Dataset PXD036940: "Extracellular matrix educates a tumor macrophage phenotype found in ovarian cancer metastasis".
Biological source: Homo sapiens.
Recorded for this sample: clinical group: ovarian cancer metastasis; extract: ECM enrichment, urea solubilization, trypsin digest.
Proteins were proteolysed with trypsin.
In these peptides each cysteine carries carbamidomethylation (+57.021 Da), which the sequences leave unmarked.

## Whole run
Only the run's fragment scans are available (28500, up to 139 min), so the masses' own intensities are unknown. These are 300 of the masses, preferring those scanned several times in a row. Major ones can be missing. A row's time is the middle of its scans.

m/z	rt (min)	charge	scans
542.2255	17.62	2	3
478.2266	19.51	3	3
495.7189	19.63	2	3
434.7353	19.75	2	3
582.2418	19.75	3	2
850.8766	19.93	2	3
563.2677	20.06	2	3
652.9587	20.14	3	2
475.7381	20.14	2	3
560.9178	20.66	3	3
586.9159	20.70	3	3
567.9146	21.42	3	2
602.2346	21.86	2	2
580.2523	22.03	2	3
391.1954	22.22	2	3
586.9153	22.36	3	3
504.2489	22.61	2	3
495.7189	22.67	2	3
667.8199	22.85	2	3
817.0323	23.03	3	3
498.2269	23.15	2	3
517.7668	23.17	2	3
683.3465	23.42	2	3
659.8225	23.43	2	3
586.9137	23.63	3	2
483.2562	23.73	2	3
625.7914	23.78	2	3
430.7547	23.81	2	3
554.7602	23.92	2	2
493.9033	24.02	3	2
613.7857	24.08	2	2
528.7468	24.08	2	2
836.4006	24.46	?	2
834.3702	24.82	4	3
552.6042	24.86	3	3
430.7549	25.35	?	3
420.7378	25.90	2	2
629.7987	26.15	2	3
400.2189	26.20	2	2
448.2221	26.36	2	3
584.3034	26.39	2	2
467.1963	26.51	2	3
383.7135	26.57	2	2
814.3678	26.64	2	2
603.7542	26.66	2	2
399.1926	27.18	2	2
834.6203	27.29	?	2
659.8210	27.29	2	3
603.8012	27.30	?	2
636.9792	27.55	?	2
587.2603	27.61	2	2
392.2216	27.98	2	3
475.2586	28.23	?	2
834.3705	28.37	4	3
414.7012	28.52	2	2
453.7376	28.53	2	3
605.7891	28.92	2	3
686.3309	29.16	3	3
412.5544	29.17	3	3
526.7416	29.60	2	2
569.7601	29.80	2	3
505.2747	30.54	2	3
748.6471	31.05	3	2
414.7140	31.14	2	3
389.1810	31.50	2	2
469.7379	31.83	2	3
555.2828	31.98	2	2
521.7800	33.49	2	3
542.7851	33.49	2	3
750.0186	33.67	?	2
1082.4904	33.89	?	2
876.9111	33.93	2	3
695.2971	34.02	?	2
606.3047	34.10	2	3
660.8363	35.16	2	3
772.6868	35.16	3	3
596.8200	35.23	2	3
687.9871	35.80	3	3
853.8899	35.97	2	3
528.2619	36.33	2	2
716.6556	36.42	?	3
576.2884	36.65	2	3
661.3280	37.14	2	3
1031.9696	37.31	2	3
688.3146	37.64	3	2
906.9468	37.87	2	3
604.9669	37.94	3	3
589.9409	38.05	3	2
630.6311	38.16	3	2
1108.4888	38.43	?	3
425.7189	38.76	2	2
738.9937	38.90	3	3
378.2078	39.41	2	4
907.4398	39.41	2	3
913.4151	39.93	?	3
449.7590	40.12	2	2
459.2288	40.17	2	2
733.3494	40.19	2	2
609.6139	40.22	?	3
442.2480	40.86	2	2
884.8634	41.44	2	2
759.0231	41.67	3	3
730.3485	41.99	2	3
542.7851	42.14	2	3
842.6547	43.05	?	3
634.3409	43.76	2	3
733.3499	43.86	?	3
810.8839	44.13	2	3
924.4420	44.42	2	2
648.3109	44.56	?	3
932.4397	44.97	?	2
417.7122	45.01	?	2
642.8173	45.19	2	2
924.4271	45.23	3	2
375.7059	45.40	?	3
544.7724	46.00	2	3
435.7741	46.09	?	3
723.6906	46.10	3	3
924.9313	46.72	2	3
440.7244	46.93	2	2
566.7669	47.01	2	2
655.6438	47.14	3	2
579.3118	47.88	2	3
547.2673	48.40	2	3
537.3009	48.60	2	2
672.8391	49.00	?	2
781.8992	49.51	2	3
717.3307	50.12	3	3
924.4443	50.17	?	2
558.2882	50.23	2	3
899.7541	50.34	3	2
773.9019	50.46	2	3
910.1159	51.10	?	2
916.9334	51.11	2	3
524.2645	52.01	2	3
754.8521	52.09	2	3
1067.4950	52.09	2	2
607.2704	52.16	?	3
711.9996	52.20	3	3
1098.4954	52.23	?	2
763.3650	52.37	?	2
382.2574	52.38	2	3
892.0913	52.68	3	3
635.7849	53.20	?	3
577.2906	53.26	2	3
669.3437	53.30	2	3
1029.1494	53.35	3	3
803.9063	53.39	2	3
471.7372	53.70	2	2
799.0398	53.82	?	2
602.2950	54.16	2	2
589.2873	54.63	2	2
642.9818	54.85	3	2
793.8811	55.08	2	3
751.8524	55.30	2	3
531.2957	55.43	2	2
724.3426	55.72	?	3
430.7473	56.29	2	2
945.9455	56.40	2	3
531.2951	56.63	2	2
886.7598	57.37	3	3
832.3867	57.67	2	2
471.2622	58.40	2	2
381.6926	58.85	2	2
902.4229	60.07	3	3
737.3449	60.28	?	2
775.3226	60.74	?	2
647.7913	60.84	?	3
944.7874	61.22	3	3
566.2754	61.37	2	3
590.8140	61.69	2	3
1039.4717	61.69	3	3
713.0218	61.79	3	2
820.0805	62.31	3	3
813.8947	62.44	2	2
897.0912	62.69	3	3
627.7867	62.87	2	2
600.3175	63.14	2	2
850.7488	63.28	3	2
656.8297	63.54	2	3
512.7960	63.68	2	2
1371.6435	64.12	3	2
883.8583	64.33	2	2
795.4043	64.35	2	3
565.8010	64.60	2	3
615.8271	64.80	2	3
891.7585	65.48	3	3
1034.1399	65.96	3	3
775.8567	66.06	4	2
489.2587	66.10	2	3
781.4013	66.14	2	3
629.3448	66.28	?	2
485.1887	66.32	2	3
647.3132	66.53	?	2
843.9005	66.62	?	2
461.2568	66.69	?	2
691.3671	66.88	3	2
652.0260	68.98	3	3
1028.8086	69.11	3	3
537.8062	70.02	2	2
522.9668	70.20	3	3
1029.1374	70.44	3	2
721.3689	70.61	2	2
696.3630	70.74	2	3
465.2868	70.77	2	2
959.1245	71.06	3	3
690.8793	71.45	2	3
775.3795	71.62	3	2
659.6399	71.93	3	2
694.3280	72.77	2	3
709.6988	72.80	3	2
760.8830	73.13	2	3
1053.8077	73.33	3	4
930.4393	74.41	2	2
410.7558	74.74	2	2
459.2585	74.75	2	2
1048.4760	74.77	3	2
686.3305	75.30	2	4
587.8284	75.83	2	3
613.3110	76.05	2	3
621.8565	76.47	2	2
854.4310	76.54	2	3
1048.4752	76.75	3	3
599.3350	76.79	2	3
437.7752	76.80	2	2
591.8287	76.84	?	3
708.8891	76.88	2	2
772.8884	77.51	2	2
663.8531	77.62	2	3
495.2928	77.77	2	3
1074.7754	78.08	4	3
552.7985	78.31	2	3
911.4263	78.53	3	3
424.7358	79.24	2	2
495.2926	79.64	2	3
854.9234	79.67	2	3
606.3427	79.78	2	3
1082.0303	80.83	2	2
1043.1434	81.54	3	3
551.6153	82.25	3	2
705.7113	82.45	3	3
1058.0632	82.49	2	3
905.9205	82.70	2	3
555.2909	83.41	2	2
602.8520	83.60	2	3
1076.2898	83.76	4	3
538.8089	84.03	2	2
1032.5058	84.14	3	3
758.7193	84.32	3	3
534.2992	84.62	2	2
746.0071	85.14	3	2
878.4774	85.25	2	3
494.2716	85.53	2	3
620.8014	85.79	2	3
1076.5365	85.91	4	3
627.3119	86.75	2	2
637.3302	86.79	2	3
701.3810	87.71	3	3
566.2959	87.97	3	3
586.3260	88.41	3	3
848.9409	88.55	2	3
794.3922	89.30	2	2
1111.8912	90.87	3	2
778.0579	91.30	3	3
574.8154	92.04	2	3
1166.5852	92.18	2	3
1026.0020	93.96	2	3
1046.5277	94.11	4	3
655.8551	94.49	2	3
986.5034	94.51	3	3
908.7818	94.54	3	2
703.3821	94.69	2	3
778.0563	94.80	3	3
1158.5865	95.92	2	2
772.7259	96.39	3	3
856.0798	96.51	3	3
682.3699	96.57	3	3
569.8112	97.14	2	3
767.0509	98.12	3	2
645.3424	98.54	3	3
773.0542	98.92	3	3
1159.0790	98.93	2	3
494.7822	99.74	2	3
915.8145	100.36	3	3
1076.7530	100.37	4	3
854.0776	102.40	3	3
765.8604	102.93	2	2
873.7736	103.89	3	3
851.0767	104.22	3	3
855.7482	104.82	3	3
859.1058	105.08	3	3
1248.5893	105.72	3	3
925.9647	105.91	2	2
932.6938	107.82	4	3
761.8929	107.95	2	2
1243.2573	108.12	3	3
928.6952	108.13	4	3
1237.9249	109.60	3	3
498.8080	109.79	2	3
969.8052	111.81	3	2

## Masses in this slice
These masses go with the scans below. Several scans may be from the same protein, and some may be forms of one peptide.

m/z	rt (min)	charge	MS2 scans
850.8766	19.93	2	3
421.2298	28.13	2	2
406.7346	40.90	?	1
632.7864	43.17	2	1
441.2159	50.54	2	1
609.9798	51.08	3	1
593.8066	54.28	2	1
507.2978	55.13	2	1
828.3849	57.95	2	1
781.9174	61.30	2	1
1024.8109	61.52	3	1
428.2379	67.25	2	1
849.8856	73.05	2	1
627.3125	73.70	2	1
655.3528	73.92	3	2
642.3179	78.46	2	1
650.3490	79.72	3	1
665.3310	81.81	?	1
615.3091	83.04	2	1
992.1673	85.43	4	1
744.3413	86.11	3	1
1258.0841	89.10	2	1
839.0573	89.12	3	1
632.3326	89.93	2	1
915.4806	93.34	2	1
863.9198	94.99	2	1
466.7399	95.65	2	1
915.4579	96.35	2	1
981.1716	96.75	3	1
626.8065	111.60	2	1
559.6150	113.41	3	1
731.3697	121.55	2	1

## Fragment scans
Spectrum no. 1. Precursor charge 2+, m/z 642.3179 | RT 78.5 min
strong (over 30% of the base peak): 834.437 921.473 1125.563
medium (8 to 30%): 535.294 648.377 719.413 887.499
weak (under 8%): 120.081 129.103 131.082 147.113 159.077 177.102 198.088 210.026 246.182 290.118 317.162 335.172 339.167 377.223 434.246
Peptide call: ASGFSDALTGMVK
Reliability: almost certain
Source protein: Collagen alpha-1(XIV) chain (COL14A1, Q05707)
Assignments: 120.08 = imm(F); 129.10 = y1-18; 131.08 = a2; 147.11 = y1; 159.08 = b2; 198.09 = b3-18; 246.18 = y2; 290.12 = int(TGM); 377.22 = y3; 434.25 = y4; 535.29 = y5; 648.38 = y6; 719.41 = y7; 834.44 = y8; 921.47 = y9; 1125.56 = y11

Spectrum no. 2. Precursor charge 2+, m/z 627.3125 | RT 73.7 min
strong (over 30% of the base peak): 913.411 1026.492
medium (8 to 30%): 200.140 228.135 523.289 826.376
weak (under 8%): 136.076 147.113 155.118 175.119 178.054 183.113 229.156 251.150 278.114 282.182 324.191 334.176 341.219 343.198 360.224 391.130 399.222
Peptide call: NLLSGMDYNVK
Reliability: almost certain
Source protein: Collagen alpha-1(XIV) chain (COL14A1, Q05707)
Assignments: 136.08 = imm(Y); 147.11 = y1; 200.14 = a2; 228.14 = b2; 229.16 = y2-17; 278.11 = int(YN); 324.19 = b3-17; 341.22 = b3; 343.20 = y3-17; 360.22 = y3; 391.13 = int(SGMD); 523.29 = y4; 826.38 = y7; 913.41 = y8; 1026.49 = y9

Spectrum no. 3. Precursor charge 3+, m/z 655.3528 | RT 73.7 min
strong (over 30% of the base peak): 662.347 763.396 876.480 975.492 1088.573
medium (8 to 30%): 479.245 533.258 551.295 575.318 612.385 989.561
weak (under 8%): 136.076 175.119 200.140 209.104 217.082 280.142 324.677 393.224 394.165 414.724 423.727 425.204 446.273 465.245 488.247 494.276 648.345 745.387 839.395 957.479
Peptide call: AHAITGPPTELITSEVTAR
Reliability: almost certain
Source protein: Collagen alpha-1(XIV) chain (COL14A1, Q05707)
Assignments: 175.12 = y1; 209.10 = b2; 217.08 = int(SE); 280.14 = b3; 324.68 = b7^2+; 393.22 = b4; 414.72 = b9-18^2+; 423.73 = b9^2+; 425.20 = int(PPTE); 446.27 = y4; 479.25 = b10-18^2+; 488.25 = b10^2+; 494.28 = b5; 551.30 = b6; 575.32 = y5; 648.35 = b7; 662.35 = y6; 763.40 = y7; 876.48 = y8; 957.48 = b10-18; 975.49 = b10; 989.56 = y9; 1088.57 = b11

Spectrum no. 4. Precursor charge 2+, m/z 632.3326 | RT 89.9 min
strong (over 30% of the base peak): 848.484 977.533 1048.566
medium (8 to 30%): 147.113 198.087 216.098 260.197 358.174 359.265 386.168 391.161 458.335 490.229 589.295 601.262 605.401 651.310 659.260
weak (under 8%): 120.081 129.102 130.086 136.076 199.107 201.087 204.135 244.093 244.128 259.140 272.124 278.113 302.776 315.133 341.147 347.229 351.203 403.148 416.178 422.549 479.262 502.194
Peptide call: (+43.01)-TAAENEFVVLK
Reliability: highly likely
Source protein: Keratin, type II cytoskeletal 7 (KRT7, P08729) (or a close relative)
Assignments: 120.08 = imm(F); 129.10 = y1-18; 130.09 = y1-17; 147.11 = y1; 198.09 = b2-18; 201.09 = int(AE); 216.10 = b2; 244.09 = int(EN); 259.14 = a3; 260.20 = y2; 272.12 = int(AAE); 359.27 = y3; 386.17 = int(AAEN); 391.16 = int(NEF); 416.18 = b4; 458.34 = y4; 490.23 = int(NEFV); 605.40 = y5; 659.26 = b6; 848.48 = y7; 977.53 = y8; 1048.57 = y9

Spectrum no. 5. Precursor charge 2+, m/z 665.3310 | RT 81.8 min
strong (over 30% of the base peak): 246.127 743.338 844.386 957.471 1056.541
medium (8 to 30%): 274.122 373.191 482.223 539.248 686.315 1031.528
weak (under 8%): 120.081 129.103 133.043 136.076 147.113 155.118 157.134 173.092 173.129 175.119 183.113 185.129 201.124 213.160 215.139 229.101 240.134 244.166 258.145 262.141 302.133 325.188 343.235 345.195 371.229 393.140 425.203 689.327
Peptide call: CLVLTGFGGYDK
Reliability: almost certain
Source protein: Synaptic vesicle membrane protein VAT-1 homolog (VAT1, Q99536)
Assignments: 120.08 = imm(F); 129.10 = y1-18; 133.04 = a1; 136.08 = imm(Y); 147.11 = y1; 213.16 = int(LV); 215.14 = int(LT); 246.13 = a2; 262.14 = y2; 274.12 = b2; 345.20 = a3; 371.23 = int(VLTG); 373.19 = b3; 393.14 = int(GGYD); 425.20 = y3; 482.22 = y4; 539.25 = y5; 686.32 = y6; 743.34 = y7; 844.39 = y8; 957.47 = y9; 1056.54 = y10

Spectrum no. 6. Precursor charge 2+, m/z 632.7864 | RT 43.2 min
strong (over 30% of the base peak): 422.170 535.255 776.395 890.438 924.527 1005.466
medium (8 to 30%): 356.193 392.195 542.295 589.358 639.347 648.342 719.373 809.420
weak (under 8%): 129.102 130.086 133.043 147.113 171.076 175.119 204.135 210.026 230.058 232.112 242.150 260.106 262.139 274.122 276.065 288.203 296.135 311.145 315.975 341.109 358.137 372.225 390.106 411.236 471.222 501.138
Peptide call: VCDNGAILCDK
Reliability: almost certain
Source protein: Collagen alpha-2(V) chain (COL5A2, P05997)
Assignments: 129.10 = y1-18; 130.09 = y1-17; 133.04 = imm(C(cam)); 147.11 = y1; 232.11 = a2; 242.15 = int(GAI); 260.11 = b2; 262.14 = y2; 274.12 = int(LC); 276.07 = int(CD); 356.19 = int(NGAI); 358.14 = int(DNGA); 390.11 = int(CDN); 422.17 = y3; 535.26 = y4; 648.34 = y5; 719.37 = y6; 776.40 = y7; 890.44 = y8; 1005.47 = y9

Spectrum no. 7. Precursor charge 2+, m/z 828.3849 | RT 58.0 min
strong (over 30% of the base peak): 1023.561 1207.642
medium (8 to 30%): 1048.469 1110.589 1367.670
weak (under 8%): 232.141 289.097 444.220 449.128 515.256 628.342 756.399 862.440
Peptide call: CQCPSPGLQLAPDGR
Reliability: almost certain
Source protein: Nephronectin (NPNT, Q6UXI9)
Assignments: 232.14 = y2; 289.10 = b2; 444.22 = y4; 449.13 = b3; 515.26 = y5; 628.34 = y6; 756.40 = y7; 1023.56 = y10; 1110.59 = y11; 1207.64 = y12; 1367.67 = y13

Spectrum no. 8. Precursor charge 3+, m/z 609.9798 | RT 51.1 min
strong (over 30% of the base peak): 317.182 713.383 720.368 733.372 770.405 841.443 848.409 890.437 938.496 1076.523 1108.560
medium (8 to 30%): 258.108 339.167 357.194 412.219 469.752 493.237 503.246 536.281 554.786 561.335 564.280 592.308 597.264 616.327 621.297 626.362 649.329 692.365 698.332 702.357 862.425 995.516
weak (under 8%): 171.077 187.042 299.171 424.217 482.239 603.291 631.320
Peptide call: VGPP(+15.99)GPAGAP(+15.99)GPAGPLGEP(+15.99)GK
Reliability: more likely than not
Source protein: Collagen alpha-2(V) chain (COL5A2, P05997), if the peptide is right
Assignments: 171.08 = int(P(+15.99)G); 299.17 = y3-18; 317.18 = y3; 339.17 = int(P(+15.99)GPA); 357.19 = y7^2+; 412.22 = y9-18^2+; 424.22 = b5; 469.75 = y10^2+; 493.24 = int(PP(+15.99)GPAG); 503.25 = y5; 554.79 = y12^2+; 592.31 = b7; 616.33 = y6; 631.32 = b8-18; 649.33 = b8; 702.36 = b9-18; 713.38 = y7; 720.37 = b9; 770.41 = y8; 841.44 = y9; 890.44 = b11; 938.50 = y10; 995.52 = y11; 1108.56 = y12

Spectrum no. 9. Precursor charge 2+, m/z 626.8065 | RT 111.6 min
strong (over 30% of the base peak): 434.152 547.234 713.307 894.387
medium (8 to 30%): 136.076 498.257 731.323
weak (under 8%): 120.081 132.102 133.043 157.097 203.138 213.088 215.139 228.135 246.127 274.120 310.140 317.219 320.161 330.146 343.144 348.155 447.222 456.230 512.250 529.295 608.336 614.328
Peptide call: CLCLPSYVGAL
Reliability: almost certain
Source protein: Versican core protein (VCAN, P13611)
Assignments: 132.10 = y1; 133.04 = a1; 136.08 = imm(Y); 157.10 = int(VG); 203.14 = y2; 228.14 = int(VGA); 246.13 = a2; 274.12 = b2; 320.16 = int(YVG); 330.15 = int(PSY-18); 348.16 = int(PSY); 434.15 = b3; 447.22 = int(PSYV); 547.23 = b4; 713.31 = b6-18; 731.32 = b6; 894.39 = b7

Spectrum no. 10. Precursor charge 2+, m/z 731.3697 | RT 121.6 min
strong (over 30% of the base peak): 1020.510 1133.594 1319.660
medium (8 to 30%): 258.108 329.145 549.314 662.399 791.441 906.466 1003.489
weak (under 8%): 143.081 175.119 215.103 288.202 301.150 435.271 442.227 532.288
Peptide call: (+43.01)-VDALNDEINFLR
Reliability: highly likely
Source protein: Keratin, type II cytoskeletal 7 (KRT7, P08729) (or a close relative)
Assignments: 143.08 = b1; 175.12 = y1; 258.11 = b2; 288.20 = y2; 301.15 = a3; 329.15 = b3; 435.27 = y3; 442.23 = b4; 532.29 = y4-17; 549.31 = y4; 662.40 = y5; 791.44 = y6; 906.47 = y7; 1003.49 = y8-17; 1020.51 = y8; 1133.59 = y9; 1319.66 = y11

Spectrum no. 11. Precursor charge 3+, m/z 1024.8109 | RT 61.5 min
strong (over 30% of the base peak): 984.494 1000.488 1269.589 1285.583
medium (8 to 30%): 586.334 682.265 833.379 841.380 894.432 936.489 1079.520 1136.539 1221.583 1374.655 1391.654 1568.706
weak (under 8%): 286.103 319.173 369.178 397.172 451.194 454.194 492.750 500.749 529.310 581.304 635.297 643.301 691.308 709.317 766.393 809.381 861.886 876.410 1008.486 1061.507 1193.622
Peptide call: GPQGLQGQQGGAGPTGP(+15.99)P(+15.99)GEP(+15.99)GDP(+15.99)GPMGPIGSR
Reliability: less likely
Other candidates: GPQGLQGQQGGAGP(+15.99)TGPP(+15.99)GEP(+15.99)GDP(+15.99)GPMGPIGSR [less likely]
Source protein: Collagen alpha-2(V) chain (COL5A2, P05997), if the peptide is right
Assignments (best match): 286.10 = int(P(+15.99)GD); 319.17 = y3; 369.18 = int(PTGP(+15.99)); 492.75 = y10^2+; 529.31 = y5; 581.30 = b6; 586.33 = y6; 635.30 = y13^2+; 691.31 = y14-17^2+; 766.39 = b8; 841.38 = y17^2+; 894.43 = b9; 984.49 = y10; 1008.49 = b11; 1061.51 = b12-18; 1079.52 = b12; 1136.54 = b13; 1269.59 = y13; 1374.66 = b16-17; 1391.65 = b16; 1568.71 = y16

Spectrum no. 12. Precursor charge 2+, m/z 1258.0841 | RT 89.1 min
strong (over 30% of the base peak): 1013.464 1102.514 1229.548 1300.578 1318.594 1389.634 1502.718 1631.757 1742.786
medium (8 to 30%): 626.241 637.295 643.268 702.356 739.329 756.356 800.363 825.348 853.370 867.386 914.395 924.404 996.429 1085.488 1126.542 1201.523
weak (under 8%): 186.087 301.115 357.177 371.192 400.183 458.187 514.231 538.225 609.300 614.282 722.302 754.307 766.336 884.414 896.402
Peptide call: NADVNELQEIASEPDSTHVYNVA
Reliability: almost certain
Source protein: Collagen alpha-1(XIV) chain (COL14A1, Q05707)
Assignments: 186.09 = b2; 301.12 = b3; 357.18 = int(NEL); 371.19 = int(ELQ); 400.18 = b4; 458.19 = int(DVNE); 514.23 = b5; 538.23 = int(PDSTH); 626.24 = b6-17; 637.30 = int(PDSTHV); 643.27 = b6; 702.36 = y6; 739.33 = b7-17; 756.36 = b7; 867.39 = b8-17; 884.41 = b8; 996.43 = b9-17; 1013.46 = b9; 1085.49 = y10-17; 1102.51 = y10; 1126.54 = b10; 1300.58 = y12-18; 1318.59 = y12; 1389.63 = y13; 1502.72 = y14; 1631.76 = y15; 1742.79 = y16-17

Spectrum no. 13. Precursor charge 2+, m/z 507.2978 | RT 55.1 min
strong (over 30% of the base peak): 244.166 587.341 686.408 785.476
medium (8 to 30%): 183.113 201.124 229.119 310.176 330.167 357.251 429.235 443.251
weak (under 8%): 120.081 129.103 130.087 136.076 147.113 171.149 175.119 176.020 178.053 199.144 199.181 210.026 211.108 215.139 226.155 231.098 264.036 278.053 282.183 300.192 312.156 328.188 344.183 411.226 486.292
Peptide call: EVVVTEIPK
Reliability: almost certain
Source protein: 60 kDa heat shock protein, mitochondrial (HSPD1, P10809)
Assignments: 129.10 = y1-18; 130.09 = y1-17; 147.11 = y1; 171.15 = int(VV-28); 199.14 = int(VV); 201.12 = a2; 211.11 = b2-18; 226.16 = y2-18; 229.12 = b2; 231.10 = int(TE); 244.17 = y2; 300.19 = a3; 310.18 = b3-18; 312.16 = int(VTE-18); 328.19 = b3; 330.17 = int(VTE); 344.18 = int(TEI); 357.25 = y3; 429.24 = int(VVTE); 443.25 = int(VTEI); 486.29 = y4; 587.34 = y5; 686.41 = y6; 785.48 = y7

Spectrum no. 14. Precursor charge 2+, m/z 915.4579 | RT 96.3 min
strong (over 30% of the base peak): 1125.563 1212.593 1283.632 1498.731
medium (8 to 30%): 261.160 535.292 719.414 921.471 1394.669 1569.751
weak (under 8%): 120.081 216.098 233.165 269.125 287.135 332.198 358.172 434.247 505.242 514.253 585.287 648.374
Compared with scan 1, this peptide measures about 546.28 Da heavier. The peaks in common include scan 1's y4, y5, y6, y7, y9 and y11.
Peptide call: IFASQASGFSDALTGMVK
Reliability: almost certain
Source protein: Collagen alpha-1(XIV) chain (COL14A1, Q05707)
Assignments: 120.08 = imm(F); 216.10 = int(SQ); 233.17 = a2; 261.16 = b2; 269.13 = int(ASQ-18); 287.14 = int(ASQ); 332.20 = b3; 358.17 = int(ASQA); 434.25 = y4; 535.29 = y5; 648.37 = y6; 719.41 = y7; 921.47 = y9; 1125.56 = y11; 1212.59 = y12; 1283.63 = y13; 1394.67 = y14-17; 1498.73 = y15; 1569.75 = y16

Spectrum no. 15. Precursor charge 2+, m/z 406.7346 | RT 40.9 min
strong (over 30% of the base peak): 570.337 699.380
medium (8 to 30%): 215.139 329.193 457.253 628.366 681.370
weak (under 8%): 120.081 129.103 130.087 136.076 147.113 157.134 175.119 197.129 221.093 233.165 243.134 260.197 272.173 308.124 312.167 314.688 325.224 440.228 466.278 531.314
Peptide call: LELQGPR
Reliability: almost certain
Source protein: Nucleolin (NCL, P19338) (or a close relative)
Assignments: 175.12 = y1; 215.14 = a2; 243.13 = b2; 272.17 = y2; 312.17 = y3-17; 329.19 = y3; 440.23 = y4-17; 457.25 = y4; 570.34 = y5; 681.37 = y6-18; 699.38 = y6

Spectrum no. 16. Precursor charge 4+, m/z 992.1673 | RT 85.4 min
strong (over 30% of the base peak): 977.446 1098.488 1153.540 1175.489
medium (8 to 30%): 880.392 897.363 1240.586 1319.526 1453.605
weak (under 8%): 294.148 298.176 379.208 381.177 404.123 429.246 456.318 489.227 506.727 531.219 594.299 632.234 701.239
Peptide call: IECQDVLDCADPVTPPGECCPVCSQTPGGGN(+0.98)TNFGR
Reliability: about even
Source protein: Collagen alpha-2(V) chain (COL5A2, P05997), if the peptide is right
Assignments: 298.18 = int(PVT); 379.21 = y3; 381.18 = int(PPGE); 404.12 = int(CQD); 489.23 = y10^2+; 531.22 = b4; 594.30 = y5; 701.24 = int(PPGECC); 880.39 = y9; 977.45 = y10; 1175.49 = y22^2+; 1319.53 = b11; 1453.61 = y14

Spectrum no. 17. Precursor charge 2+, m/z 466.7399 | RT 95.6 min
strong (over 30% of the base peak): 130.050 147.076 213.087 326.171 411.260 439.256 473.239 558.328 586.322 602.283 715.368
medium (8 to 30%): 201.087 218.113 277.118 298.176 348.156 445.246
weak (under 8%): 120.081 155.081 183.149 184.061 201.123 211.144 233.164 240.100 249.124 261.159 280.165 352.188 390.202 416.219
Peptide call: LPDIFEAQ
Reliability: almost certain
Source protein: Keratin, type II cytoskeletal 7 (KRT7, P08729) (or a close relative)
Assignments: 120.08 = imm(F); 130.05 = y1-17; 147.08 = y1; 183.15 = a2; 201.09 = y2-17; 211.14 = b2; 213.09 = int(PD); 218.11 = y2; 233.16 = int(IF-28); 249.12 = int(FE-28); 261.16 = int(IF); 277.12 = int(FE); 298.18 = a3; 326.17 = b3; 348.16 = int(FEA); 390.20 = int(IFE); 411.26 = a4; 439.26 = b4; 473.24 = int(PDIF); 558.33 = a5; 586.32 = b5; 602.28 = int(PDIFE); 715.37 = b6

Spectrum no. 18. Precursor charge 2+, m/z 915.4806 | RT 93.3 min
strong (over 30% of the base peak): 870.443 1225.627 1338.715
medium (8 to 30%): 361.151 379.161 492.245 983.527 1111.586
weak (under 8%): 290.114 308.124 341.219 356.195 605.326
Peptide call: (+43.01)-YTAILNQIPSHSSSIR
Reliability: about even
Source protein: Collagen alpha-1(XIV) chain (COL14A1, Q05707), if the peptide is right
Assignments: 290.11 = b2-18; 308.12 = b2; 341.22 = int(ILN); 356.20 = int(LNQ); 361.15 = b3-18; 379.16 = b3; 492.25 = b4; 605.33 = b5; 870.44 = y8; 983.53 = y9; 1111.59 = y10; 1225.63 = y11; 1338.72 = y12

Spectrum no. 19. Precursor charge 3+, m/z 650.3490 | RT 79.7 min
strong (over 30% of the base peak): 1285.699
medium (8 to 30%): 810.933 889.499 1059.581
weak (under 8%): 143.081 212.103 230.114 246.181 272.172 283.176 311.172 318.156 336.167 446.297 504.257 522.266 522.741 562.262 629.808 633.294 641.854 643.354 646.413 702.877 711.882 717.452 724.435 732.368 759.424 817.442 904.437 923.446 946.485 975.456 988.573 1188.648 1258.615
Peptide call: (+43.01)-VSVPTHPEAVGDASLTVVK
Reliability: highly likely
Source protein: Versican core protein (VCAN, P13611)
Assignments: 143.08 = b1; 212.10 = b2-18; 230.11 = b2; 246.18 = y2; 311.17 = b3-18; 318.16 = int(PTH-18); 336.17 = int(PTH); 446.30 = y4; 562.26 = int(PTHPE); 633.29 = int(PTHPEA); 643.35 = y13^2+; 646.41 = y6; 702.88 = y14-18^2+; 711.88 = y14^2+; 717.45 = y7; 810.93 = y16^2+; 889.50 = y9; 988.57 = y10; 1188.65 = y12; 1285.70 = y13

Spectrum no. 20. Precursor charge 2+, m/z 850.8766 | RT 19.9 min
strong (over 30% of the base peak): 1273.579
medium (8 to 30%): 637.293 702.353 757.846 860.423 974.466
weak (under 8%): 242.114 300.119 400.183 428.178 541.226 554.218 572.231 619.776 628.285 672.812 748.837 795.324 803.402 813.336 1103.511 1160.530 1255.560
Peptide call: GEP(+15.99)GAP(+15.99)GENGTP(+15.99)GQTGAR
Reliability: more likely than not
Source protein: Collagen alpha-2(I) chain (COL1A2, P08123), if the peptide is right
Assignments: 242.11 = int(P(+15.99)GA); 300.12 = b3; 400.18 = a5; 428.18 = b5; 541.23 = b6; 572.23 = int(P(+15.99)GENGT); 628.29 = y13-18^2+; 637.29 = y13^2+; 672.81 = y14^2+; 702.35 = y7; 748.84 = y16-18^2+; 757.85 = y16^2+; 803.40 = y8; 860.42 = y9; 974.47 = y10; 1103.51 = y11; 1160.53 = y12; 1255.56 = y13-18; 1273.58 = y13

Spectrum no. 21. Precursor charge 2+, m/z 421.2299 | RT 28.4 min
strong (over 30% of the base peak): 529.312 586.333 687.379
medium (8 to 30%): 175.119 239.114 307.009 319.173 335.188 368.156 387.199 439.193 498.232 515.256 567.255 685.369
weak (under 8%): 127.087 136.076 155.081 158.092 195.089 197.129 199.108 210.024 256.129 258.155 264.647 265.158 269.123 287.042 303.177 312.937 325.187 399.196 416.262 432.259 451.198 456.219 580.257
Peptide call: GPTGPIGSR
Reliability: almost certain
Source protein: Collagen alpha-2(I) chain (COL1A2, P08123)
Assignments: 127.09 = a2; 155.08 = b2; 158.09 = y1-17; 175.12 = y1; 199.11 = int(PT); 256.13 = b3; 265.16 = y5^2+; 319.17 = y3; 325.19 = int(GPIG); 335.19 = y7-18^2+; 432.26 = y4; 529.31 = y5; 586.33 = y6; 687.38 = y7

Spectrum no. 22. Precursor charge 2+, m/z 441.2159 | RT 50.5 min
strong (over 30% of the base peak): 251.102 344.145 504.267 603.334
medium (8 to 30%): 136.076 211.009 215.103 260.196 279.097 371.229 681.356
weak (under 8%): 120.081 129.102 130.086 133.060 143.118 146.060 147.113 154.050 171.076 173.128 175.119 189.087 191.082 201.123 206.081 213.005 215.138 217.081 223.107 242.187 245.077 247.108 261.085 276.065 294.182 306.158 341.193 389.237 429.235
Peptide call: DYVDEIK
Reliability: almost certain
Source protein: Synaptic vesicle membrane protein VAT-1 homolog (VAT1, Q99536)
Assignments: 129.10 = y1-18; 130.09 = y1-17; 136.08 = imm(Y); 147.11 = y1; 215.10 = int(VD); 217.08 = int(DE-28); 242.19 = y2-18; 245.08 = int(DE); 251.10 = a2; 260.20 = y2; 261.09 = b2-18; 279.10 = b2; 344.15 = int(VDE); 371.23 = y3-18; 389.24 = y3; 504.27 = y4; 603.33 = y5

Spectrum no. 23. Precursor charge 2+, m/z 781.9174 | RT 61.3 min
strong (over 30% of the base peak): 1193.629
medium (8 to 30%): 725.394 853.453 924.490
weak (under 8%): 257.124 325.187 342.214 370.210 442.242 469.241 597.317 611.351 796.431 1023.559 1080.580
Peptide call: GAAGLP(+15.99)GVAGAP(+15.99)GLP(+15.99)GPR
Reliability: more likely than not
Source protein: Collagen alpha-2(I) chain (COL1A2, P08123), if the peptide is right
Assignments: 257.12 = b4; 342.21 = a5; 370.21 = b5; 442.24 = y4; 469.24 = int(P(+15.99)GVAGA); 597.32 = y13^2+; 725.39 = y7; 796.43 = y8; 853.45 = y9; 924.49 = y10; 1023.56 = y11; 1080.58 = y12; 1193.63 = y13

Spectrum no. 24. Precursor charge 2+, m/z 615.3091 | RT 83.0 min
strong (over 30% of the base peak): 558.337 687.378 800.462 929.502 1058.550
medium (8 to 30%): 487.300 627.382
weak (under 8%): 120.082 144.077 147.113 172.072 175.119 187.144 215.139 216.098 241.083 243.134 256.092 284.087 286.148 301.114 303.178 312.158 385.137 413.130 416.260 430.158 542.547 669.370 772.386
Peptide call: (+43.01)-QEELEAALQR
Reliability: more likely than not
Source protein: Keratin, type II cytoskeletal 7 (KRT7, P08729) (or a close relative), if the peptide is right
Assignments: 144.08 = a1; 172.07 = b1; 175.12 = y1; 215.14 = int(EL-28); 243.13 = int(EL); 284.09 = b2-17; 286.15 = y2-17; 301.11 = b2; 303.18 = y2; 413.13 = b3-17; 416.26 = y3; 430.16 = b3; 487.30 = y4; 558.34 = y5; 669.37 = y6-18; 687.38 = y6; 800.46 = y7; 929.50 = y8; 1058.55 = y9

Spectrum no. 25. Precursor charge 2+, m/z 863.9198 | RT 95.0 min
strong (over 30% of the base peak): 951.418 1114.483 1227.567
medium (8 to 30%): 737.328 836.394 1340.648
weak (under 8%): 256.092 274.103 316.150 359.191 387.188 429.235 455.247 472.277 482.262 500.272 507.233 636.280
Peptide call: ASDLLLYDVTENSMR
Reliability: almost certain
Source protein: Collagen alpha-1(XIV) chain (COL14A1, Q05707)
Assignments: 256.09 = b3-18; 274.10 = b3; 316.15 = int(SDL); 359.19 = a4; 387.19 = b4; 429.24 = int(SDLL); 472.28 = a5; 482.26 = b5-18; 500.27 = b5; 507.23 = y4; 636.28 = y5; 737.33 = y6; 836.39 = y7; 951.42 = y8; 1114.48 = y9; 1227.57 = y10; 1340.65 = y11

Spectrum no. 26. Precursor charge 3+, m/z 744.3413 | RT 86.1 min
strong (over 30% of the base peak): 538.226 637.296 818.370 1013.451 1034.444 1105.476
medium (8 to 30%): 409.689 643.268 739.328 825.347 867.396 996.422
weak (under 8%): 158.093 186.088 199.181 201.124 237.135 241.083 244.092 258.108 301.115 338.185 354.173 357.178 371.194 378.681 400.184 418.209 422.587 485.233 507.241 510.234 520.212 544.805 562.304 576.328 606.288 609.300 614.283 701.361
Relative to scan 12, this peptide measures about 284.15 Da lighter. Recurring here: scan 12's b2, b3, b4, b6 and b9. Moved by the same mass: that scan's y6 to 418.21 (y3 here), y10 to 818.37 (y7 here), y12 to 1034.44 (y9 here), y13 to 1105.48 (y10 here).
Peptide call: NADVNELQEIASEPDSTHVY
Reliability: almost certain
Source protein: Collagen alpha-1(XIV) chain (COL14A1, Q05707)
Assignments: 158.09 = a2; 186.09 = b2; 237.14 = int(HV); 244.09 = int(NE); 258.11 = int(QE); 301.12 = b3; 338.19 = int(THV); 357.18 = int(NEL); 371.19 = int(ELQ); 400.18 = b4; 409.69 = y7^2+; 418.21 = y3; 485.23 = int(NELQ); 538.23 = int(PDSTH); 606.29 = y5; 637.30 = int(PDSTHV); 643.27 = b6; 739.33 = b7-17; 818.37 = y7; 996.42 = b9-17; 1013.45 = b9; 1034.44 = y9; 1105.48 = y10

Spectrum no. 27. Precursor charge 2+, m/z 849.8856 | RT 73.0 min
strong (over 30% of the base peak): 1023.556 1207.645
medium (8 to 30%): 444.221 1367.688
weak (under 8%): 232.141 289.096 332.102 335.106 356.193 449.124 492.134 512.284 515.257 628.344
Relative to scan 7, the neutral mass is about 43.00 Da heavier. The peaks in common include that scan's y2, y4, y5, y6, y10 and y12. Shifted by that mass: that scan's b2 to 332.10, b3 to 492.13.
Peptide call: (+43.01)-CQCPSPGLQLAPDGR
Reliability: highly likely
Source protein: Nephronectin (NPNT, Q6UXI9)
Assignments: 232.14 = y2; 289.10 = int(QC); 332.10 = b2; 444.22 = y4; 492.13 = b3; 512.28 = y10^2+; 515.26 = y5; 628.34 = y6; 1023.56 = y10; 1207.65 = y12

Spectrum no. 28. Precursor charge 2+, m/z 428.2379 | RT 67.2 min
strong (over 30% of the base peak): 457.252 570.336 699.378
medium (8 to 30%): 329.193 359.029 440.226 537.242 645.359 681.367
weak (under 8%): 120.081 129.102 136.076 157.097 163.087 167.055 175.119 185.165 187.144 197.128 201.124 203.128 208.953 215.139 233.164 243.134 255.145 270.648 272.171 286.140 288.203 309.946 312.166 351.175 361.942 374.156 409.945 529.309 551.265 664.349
Compared with scan 15, this peptide measures about 43.01 Da heavier. Shared peaks include that scan's y1, y2, y3, y4, y5 and y6. Moved by the same mass: that scan's b2 to 286.14.
Peptide call: (+43.01)-LELQGPR
Reliability: highly likely
Source protein: Nucleolin (NCL, P19338) (or a close relative)
Assignments: 129.10 = a1; 157.10 = b1; 175.12 = y1; 215.14 = int(EL-28); 243.13 = int(EL); 255.15 = y2-17; 272.17 = y2; 286.14 = b2; 312.17 = y3-17; 329.19 = y3; 440.23 = y4-17; 457.25 = y4; 570.34 = y5; 699.38 = y6

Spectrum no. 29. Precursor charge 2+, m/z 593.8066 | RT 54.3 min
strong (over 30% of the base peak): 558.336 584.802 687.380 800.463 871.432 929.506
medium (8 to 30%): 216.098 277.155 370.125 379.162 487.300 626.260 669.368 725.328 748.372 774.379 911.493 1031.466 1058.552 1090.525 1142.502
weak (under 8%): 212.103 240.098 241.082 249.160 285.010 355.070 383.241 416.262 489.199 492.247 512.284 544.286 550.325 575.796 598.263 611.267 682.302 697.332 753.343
Peptide call: QEELEAALQR
Reliability: almost certain
Source protein: Keratin, type II cytoskeletal 7 (KRT7, P08729) (or a close relative)
Assignments: 240.10 = b2-18; 241.08 = b2-17; 370.13 = b3-17; 416.26 = y3; 487.30 = y4; 558.34 = y5; 584.80 = precursor-18^2+; 611.27 = b5-18; 669.37 = y6-18; 682.30 = b6-18; 687.38 = y6; 753.34 = b7-18; 800.46 = y7; 911.49 = y8-18; 929.51 = y8; 1058.55 = y9

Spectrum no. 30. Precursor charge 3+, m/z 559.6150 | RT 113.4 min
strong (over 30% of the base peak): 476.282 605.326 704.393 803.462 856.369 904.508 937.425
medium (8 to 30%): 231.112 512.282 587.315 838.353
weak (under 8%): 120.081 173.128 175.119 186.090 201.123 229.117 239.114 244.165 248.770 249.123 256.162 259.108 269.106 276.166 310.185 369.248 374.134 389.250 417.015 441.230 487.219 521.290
Peptide call: EFDLMHTVVESLTR
Reliability: almost certain
Source protein: Collagen alpha-1(XIV) chain (COL14A1, Q05707)
Assignments: 120.08 = imm(F); 173.13 = int(TV-28); 175.12 = y1; 201.12 = int(TV); 229.12 = int(DL); 239.11 = int(HT); 249.12 = a2; 259.11 = b2-18; 269.11 = int(MH); 276.17 = y2; 374.13 = b3-18; 389.25 = y3; 476.28 = y4; 512.28 = y9-18^2+; 521.29 = y9^2+; 587.32 = y5-18; 605.33 = y5; 704.39 = y6; 803.46 = y7; 856.37 = b7-18; 904.51 = y8

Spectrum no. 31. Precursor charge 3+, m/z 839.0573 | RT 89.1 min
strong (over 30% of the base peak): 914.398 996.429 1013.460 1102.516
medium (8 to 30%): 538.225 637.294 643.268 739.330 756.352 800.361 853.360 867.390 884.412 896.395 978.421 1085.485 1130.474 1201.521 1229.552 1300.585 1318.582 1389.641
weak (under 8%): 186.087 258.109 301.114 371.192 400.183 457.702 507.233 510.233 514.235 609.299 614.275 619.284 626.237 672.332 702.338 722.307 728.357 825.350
The same neutral mass as scan 12, in a different charge state and at about the same time. Recurring here: scan 12's b4, b6, b7, b8, b9, y10, y12 and y13.
Peptide call: NADVNELQEIASEPDSTHVYNVA
Reliability: almost certain
Source protein: Collagen alpha-1(XIV) chain (COL14A1, Q05707)
Assignments: 186.09 = b2; 258.11 = int(QE); 301.11 = b3; 371.19 = int(ELQ); 400.18 = b4; 538.23 = int(PDSTH); 626.24 = b6-17; 637.29 = int(PDSTHV); 643.27 = b6; 728.36 = a7; 739.33 = b7-17; 756.35 = b7; 867.39 = b8-17; 884.41 = b8; 996.43 = b9-17; 1013.46 = b9; 1085.49 = y10-17; 1102.52 = y10; 1300.59 = y12-18; 1318.58 = y12; 1389.64 = y13

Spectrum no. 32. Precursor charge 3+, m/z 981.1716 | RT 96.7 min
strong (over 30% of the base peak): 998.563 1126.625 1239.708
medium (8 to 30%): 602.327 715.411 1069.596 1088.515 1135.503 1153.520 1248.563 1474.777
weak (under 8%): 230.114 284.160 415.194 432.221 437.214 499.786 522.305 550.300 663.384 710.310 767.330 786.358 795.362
Peptide call: GPSGEAGTAGPP(+15.99)GTPGPQGLLGAP(+15.99)GILGLP(+15.99)GSR
Reliability: less likely
Source protein: Collagen alpha-2(I) chain (COL1A2, P08123), if the peptide is right
Assignments: 230.11 = int(AGT); 284.16 = int(P(+15.99)GI); 415.19 = y4-17; 432.22 = y4; 437.21 = int(PGPQG); 499.79 = y10^2+; 550.30 = int(PGPQGL); 602.33 = y6; 710.31 = b9-18; 715.41 = y7; 767.33 = b10-18; 998.56 = y10; 1069.60 = y11; 1126.63 = y12; 1135.50 = b14-18; 1153.52 = b14; 1239.71 = y13

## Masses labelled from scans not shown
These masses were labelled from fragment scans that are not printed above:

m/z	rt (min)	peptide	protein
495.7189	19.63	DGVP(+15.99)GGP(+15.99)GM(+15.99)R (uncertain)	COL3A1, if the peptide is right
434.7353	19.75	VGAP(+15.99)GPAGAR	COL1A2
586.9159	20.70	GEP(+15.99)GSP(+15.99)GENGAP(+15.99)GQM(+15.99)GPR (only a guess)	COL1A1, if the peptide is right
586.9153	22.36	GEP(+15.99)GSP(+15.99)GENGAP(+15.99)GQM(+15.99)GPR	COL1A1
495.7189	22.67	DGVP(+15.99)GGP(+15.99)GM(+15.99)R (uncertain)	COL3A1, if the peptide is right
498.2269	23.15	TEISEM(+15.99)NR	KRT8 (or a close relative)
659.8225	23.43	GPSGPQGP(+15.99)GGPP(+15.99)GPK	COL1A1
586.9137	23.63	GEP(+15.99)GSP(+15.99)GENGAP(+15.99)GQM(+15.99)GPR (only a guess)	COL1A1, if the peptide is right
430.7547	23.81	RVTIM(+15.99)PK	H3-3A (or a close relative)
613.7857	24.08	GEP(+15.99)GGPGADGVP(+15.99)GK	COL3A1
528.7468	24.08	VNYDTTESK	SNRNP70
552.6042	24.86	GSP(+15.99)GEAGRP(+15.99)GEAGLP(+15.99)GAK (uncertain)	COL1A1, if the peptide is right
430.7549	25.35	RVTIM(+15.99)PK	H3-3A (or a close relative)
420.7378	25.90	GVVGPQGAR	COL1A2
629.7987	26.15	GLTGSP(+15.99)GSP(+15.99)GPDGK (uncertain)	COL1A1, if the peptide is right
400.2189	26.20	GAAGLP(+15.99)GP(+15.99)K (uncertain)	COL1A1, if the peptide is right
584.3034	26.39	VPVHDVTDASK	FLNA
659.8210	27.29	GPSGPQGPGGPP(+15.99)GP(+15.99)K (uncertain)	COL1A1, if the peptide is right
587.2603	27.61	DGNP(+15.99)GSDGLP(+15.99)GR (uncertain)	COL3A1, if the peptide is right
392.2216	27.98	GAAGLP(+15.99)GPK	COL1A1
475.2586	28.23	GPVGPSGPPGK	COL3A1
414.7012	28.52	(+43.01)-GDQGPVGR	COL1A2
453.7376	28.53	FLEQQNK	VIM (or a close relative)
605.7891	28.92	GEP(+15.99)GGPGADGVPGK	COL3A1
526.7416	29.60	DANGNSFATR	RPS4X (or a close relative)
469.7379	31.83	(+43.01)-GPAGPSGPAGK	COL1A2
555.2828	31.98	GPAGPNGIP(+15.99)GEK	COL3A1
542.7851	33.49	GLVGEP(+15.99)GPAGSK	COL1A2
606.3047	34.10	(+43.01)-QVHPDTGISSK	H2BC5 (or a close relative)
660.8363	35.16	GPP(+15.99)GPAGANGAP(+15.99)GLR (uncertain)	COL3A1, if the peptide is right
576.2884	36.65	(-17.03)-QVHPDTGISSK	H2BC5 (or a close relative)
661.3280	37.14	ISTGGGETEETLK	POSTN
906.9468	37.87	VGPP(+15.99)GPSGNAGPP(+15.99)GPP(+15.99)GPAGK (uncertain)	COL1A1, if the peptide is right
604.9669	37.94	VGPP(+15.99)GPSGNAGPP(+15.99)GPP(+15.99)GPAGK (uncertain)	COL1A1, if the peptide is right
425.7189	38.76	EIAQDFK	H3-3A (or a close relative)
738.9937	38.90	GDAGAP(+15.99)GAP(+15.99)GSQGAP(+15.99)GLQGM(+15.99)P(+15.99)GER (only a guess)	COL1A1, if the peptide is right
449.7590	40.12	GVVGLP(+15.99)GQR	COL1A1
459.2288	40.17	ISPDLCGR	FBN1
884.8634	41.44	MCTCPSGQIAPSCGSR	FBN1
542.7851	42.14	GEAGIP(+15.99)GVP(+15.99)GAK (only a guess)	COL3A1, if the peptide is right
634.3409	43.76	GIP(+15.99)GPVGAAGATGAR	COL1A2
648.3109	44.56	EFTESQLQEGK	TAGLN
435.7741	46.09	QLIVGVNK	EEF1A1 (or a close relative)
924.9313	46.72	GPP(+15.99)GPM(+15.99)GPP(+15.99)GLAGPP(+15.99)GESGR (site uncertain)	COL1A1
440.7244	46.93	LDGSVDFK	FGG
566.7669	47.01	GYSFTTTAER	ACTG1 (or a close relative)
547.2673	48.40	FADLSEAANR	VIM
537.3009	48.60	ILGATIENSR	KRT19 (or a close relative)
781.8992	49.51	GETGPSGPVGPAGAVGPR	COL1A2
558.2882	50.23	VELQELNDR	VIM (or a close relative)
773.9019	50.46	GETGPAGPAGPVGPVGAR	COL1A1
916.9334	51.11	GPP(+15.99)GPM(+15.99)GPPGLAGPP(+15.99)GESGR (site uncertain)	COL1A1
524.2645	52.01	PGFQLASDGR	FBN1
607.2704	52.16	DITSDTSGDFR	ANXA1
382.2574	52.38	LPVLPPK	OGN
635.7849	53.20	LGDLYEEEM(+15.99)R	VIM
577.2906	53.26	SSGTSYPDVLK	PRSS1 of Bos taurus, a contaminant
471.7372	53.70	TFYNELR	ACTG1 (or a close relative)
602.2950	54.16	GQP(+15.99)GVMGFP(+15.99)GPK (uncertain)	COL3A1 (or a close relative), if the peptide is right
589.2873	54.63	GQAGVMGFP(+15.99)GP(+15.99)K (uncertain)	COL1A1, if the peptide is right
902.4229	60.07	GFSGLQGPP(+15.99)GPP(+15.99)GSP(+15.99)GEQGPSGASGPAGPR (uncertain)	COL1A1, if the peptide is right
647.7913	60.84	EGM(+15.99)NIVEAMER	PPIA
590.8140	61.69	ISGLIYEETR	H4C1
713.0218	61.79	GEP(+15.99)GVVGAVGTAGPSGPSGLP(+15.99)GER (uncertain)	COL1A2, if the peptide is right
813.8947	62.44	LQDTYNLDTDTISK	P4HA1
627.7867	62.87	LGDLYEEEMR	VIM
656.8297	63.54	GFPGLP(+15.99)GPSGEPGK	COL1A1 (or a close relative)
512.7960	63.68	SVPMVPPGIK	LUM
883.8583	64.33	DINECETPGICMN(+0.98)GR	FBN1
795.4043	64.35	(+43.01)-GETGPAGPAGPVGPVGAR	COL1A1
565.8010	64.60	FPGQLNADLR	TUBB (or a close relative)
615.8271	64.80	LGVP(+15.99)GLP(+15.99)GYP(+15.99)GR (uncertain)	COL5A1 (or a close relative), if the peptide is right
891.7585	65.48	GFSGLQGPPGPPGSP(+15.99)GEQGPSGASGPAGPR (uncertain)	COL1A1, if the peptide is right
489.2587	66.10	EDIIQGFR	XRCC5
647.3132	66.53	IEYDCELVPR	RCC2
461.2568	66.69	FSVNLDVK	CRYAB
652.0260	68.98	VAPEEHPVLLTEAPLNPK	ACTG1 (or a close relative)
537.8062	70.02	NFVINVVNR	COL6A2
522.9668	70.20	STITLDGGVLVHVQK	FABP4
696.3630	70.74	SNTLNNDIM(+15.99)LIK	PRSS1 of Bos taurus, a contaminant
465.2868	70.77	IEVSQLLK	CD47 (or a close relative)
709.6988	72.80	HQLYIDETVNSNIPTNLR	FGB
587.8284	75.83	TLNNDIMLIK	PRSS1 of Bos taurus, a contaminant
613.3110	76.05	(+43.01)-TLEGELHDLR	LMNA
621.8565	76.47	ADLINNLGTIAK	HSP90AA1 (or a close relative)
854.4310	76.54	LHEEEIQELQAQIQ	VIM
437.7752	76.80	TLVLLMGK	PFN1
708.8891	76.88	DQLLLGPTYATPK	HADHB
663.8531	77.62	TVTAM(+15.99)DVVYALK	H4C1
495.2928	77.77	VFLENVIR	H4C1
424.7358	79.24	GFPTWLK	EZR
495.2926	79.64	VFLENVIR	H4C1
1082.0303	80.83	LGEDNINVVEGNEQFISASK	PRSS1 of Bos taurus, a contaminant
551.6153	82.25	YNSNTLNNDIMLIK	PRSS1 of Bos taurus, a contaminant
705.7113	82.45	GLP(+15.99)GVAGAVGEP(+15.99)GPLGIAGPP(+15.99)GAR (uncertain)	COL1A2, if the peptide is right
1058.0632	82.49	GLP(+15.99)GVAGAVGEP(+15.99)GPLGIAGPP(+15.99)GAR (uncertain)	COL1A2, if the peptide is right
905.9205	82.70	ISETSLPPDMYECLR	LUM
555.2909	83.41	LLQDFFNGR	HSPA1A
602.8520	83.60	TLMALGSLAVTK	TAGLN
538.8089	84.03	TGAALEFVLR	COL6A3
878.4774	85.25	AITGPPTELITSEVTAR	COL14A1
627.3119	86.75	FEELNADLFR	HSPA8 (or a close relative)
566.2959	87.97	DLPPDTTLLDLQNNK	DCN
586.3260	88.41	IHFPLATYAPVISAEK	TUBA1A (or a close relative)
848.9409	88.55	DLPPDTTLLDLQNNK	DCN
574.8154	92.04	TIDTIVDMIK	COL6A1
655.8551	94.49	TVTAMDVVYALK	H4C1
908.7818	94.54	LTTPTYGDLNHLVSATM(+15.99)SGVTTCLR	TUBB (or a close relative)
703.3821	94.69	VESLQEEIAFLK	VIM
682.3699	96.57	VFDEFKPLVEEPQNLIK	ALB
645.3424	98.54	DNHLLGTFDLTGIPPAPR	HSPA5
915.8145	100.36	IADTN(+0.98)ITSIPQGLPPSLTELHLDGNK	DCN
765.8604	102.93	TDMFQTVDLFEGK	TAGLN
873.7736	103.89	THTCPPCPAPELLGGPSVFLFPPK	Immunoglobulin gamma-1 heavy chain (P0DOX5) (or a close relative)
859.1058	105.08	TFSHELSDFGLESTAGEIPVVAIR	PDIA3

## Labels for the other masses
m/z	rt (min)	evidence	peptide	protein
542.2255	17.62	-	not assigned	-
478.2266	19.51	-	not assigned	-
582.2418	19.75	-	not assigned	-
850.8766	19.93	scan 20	GEP(+15.99)GAP(+15.99)GENGTP(+15.99)GQTGAR (uncertain)	COL1A2, if the peptide is right
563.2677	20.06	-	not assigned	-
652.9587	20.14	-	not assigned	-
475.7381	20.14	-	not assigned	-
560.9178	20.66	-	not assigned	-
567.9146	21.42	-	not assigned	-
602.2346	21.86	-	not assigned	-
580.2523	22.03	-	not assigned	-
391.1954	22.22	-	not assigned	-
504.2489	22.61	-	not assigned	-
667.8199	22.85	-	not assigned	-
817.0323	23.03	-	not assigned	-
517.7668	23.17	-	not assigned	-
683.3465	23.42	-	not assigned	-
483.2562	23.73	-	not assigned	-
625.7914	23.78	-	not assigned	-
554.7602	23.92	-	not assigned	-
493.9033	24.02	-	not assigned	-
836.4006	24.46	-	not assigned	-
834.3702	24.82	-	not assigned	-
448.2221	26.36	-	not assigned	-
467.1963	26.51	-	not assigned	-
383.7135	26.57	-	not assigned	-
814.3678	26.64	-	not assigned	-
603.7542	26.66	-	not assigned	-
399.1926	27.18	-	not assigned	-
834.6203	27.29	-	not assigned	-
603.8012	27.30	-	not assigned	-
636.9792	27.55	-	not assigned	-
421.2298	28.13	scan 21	GPTGPIGSR	COL1A2
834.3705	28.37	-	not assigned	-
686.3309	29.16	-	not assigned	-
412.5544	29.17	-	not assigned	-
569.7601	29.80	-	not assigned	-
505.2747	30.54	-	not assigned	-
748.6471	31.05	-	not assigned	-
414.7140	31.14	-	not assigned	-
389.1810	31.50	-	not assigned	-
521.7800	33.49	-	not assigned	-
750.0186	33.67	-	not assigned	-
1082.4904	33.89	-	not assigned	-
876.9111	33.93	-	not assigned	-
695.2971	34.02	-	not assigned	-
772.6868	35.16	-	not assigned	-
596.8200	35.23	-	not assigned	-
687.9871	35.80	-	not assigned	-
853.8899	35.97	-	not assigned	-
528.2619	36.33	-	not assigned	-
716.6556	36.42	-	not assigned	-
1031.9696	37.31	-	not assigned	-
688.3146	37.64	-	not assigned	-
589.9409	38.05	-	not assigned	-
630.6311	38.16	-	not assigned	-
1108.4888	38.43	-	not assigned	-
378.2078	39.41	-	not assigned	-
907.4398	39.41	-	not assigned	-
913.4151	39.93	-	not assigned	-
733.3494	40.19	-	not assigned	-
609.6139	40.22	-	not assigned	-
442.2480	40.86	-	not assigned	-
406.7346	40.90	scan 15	LELQGPR	NCL (or a close relative)
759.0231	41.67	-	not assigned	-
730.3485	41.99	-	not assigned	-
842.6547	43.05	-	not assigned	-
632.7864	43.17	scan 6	VCDNGAILCDK	COL5A2
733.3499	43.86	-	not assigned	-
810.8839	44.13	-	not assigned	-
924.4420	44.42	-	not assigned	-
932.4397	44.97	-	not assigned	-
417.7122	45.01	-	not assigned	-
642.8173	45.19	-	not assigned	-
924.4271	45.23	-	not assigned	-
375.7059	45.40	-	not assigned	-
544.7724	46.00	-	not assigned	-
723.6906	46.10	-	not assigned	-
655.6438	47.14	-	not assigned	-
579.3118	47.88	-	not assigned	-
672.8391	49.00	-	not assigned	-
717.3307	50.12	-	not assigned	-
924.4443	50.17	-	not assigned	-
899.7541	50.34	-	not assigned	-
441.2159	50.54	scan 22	DYVDEIK	VAT1
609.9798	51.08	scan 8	VGPP(+15.99)GPAGAP(+15.99)GPAGPLGEP(+15.99)GK (uncertain)	COL5A2, if the peptide is right
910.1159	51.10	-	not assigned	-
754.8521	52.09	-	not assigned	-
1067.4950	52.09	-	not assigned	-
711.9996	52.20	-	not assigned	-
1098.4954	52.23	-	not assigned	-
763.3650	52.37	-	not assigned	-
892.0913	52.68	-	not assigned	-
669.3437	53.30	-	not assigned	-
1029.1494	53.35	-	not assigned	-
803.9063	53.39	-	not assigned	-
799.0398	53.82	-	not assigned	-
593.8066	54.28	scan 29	QEELEAALQR	KRT7 (or a close relative)
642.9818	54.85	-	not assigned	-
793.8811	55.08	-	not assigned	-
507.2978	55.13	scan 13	EVVVTEIPK	HSPD1
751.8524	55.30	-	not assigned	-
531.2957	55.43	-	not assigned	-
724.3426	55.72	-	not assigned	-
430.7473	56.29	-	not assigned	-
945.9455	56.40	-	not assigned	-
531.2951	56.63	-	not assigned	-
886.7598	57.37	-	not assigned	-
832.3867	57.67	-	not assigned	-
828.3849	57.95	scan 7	CQCPSPGLQLAPDGR	NPNT
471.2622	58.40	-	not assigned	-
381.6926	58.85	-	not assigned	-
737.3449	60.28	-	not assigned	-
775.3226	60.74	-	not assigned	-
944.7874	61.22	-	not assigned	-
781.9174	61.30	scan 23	GAAGLP(+15.99)GVAGAP(+15.99)GLP(+15.99)GPR (uncertain)	COL1A2, if the peptide is right
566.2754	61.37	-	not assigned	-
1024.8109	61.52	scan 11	GPQGLQGQQGGAGPTGP(+15.99)P(+15.99)GEP(+15.99)GDP(+15.99)GPMGPIGSR (only a guess)	COL5A2, if the peptide is right
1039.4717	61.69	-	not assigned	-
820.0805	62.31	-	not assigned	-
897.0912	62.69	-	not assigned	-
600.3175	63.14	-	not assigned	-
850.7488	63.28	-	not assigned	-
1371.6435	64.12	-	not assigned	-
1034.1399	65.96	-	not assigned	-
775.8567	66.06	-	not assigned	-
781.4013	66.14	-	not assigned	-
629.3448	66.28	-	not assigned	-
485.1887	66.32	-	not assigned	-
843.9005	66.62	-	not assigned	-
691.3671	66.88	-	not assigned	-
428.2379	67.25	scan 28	(+43.01)-LELQGPR	NCL (or a close relative)
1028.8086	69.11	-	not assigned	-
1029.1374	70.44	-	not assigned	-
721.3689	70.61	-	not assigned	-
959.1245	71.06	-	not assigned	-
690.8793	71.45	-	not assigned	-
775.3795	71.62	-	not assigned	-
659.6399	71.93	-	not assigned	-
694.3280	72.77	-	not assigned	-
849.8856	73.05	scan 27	(+43.01)-CQCPSPGLQLAPDGR	NPNT
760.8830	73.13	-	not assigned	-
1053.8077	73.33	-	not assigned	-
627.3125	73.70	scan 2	NLLSGMDYNVK	COL14A1
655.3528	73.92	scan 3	AHAITGPPTELITSEVTAR	COL14A1
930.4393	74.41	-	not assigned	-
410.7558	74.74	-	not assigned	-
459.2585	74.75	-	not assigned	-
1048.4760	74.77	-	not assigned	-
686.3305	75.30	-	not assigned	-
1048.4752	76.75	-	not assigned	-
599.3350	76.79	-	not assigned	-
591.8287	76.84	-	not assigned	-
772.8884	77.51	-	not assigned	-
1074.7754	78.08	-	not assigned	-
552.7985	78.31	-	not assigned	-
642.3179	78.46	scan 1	ASGFSDALTGMVK	COL14A1
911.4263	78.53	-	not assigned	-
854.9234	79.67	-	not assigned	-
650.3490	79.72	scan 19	(+43.01)-VSVPTHPEAVGDASLTVVK	VCAN
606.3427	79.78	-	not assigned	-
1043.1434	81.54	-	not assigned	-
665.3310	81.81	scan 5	CLVLTGFGGYDK	VAT1
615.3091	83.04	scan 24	(+43.01)-QEELEAALQR (uncertain)	KRT7 (or a close relative), if the peptide is right
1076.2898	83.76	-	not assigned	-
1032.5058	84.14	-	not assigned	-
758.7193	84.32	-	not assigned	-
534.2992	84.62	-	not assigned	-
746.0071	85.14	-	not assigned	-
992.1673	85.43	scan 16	IECQDVLDCADPVTPPGECCPVCSQTPGGGN(+0.98)TNFGR (uncertain)	COL5A2, if the peptide is right
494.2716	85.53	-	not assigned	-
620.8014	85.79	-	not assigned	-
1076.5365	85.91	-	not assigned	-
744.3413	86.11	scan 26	NADVNELQEIASEPDSTHVY	COL14A1
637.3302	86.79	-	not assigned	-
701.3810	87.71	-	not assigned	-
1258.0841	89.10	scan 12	NADVNELQEIASEPDSTHVYNVA	COL14A1
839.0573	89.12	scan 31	NADVNELQEIASEPDSTHVYNVA	COL14A1
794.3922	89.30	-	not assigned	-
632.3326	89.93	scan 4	(+43.01)-TAAENEFVVLK	KRT7 (or a close relative)
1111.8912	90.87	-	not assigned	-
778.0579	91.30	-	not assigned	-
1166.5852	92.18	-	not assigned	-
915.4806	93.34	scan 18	(+43.01)-YTAILNQIPSHSSSIR (only a guess)	COL14A1, if the peptide is right
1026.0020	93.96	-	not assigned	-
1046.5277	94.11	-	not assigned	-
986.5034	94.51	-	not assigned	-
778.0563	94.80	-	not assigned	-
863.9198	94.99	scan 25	ASDLLLYDVTENSMR	COL14A1
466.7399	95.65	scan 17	LPDIFEAQ	KRT7 (or a close relative)
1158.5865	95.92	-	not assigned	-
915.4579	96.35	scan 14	IFASQASGFSDALTGMVK	COL14A1
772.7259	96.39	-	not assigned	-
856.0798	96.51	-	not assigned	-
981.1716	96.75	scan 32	GPSGEAGTAGPP(+15.99)GTPGPQGLLGAP(+15.99)GILGLP(+15.99)GSR (only a guess)	COL1A2, if the peptide is right
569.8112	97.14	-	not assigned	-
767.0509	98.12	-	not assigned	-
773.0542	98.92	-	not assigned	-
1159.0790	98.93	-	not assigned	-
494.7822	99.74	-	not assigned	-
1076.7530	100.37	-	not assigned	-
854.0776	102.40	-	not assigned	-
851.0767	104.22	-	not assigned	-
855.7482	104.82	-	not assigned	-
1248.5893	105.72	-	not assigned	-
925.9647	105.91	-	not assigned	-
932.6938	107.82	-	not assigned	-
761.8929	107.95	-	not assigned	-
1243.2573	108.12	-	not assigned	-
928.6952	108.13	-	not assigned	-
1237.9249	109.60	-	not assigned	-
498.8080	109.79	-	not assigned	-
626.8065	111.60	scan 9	CLCLPSYVGAL	VCAN
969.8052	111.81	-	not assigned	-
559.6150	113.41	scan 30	EFDLMHTVVESLTR	COL14A1
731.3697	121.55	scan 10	(+43.01)-VDALNDEINFLR	KRT7 (or a close relative)

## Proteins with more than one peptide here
- Scans 1, 2, 3, 12, 14, 25, 26, 30 and 31: 8 peptides of Collagen alpha-1(XIV) chain (COL14A1, Q05707). These scans cover residues 296-332, 349-367, 446-460 and 888-916 of its 1796 residues. Scan 18 may belong here too.
- Scans 4, 10, 17 and 29: 4 peptides of Keratin, type II cytoskeletal 7 (KRT7, P08729). These scans cover residues 137-144, 188-198, 215-226 and 354-363 of its 469 residues. 1 of the peptides could also come from a close relative. Scan 24 may belong here too.
- Scans 5 and 22: 2 peptides of Synaptic vesicle membrane protein VAT-1 homolog (VAT1, Q99536). These scans cover residues 50-61 and 244-250 of its 393 residues.
- Scans 9 and 19: 2 peptides of Versican core protein (VCAN, P13611). These scans cover residues 101-119 and 3151-3161 of its 3396 residues.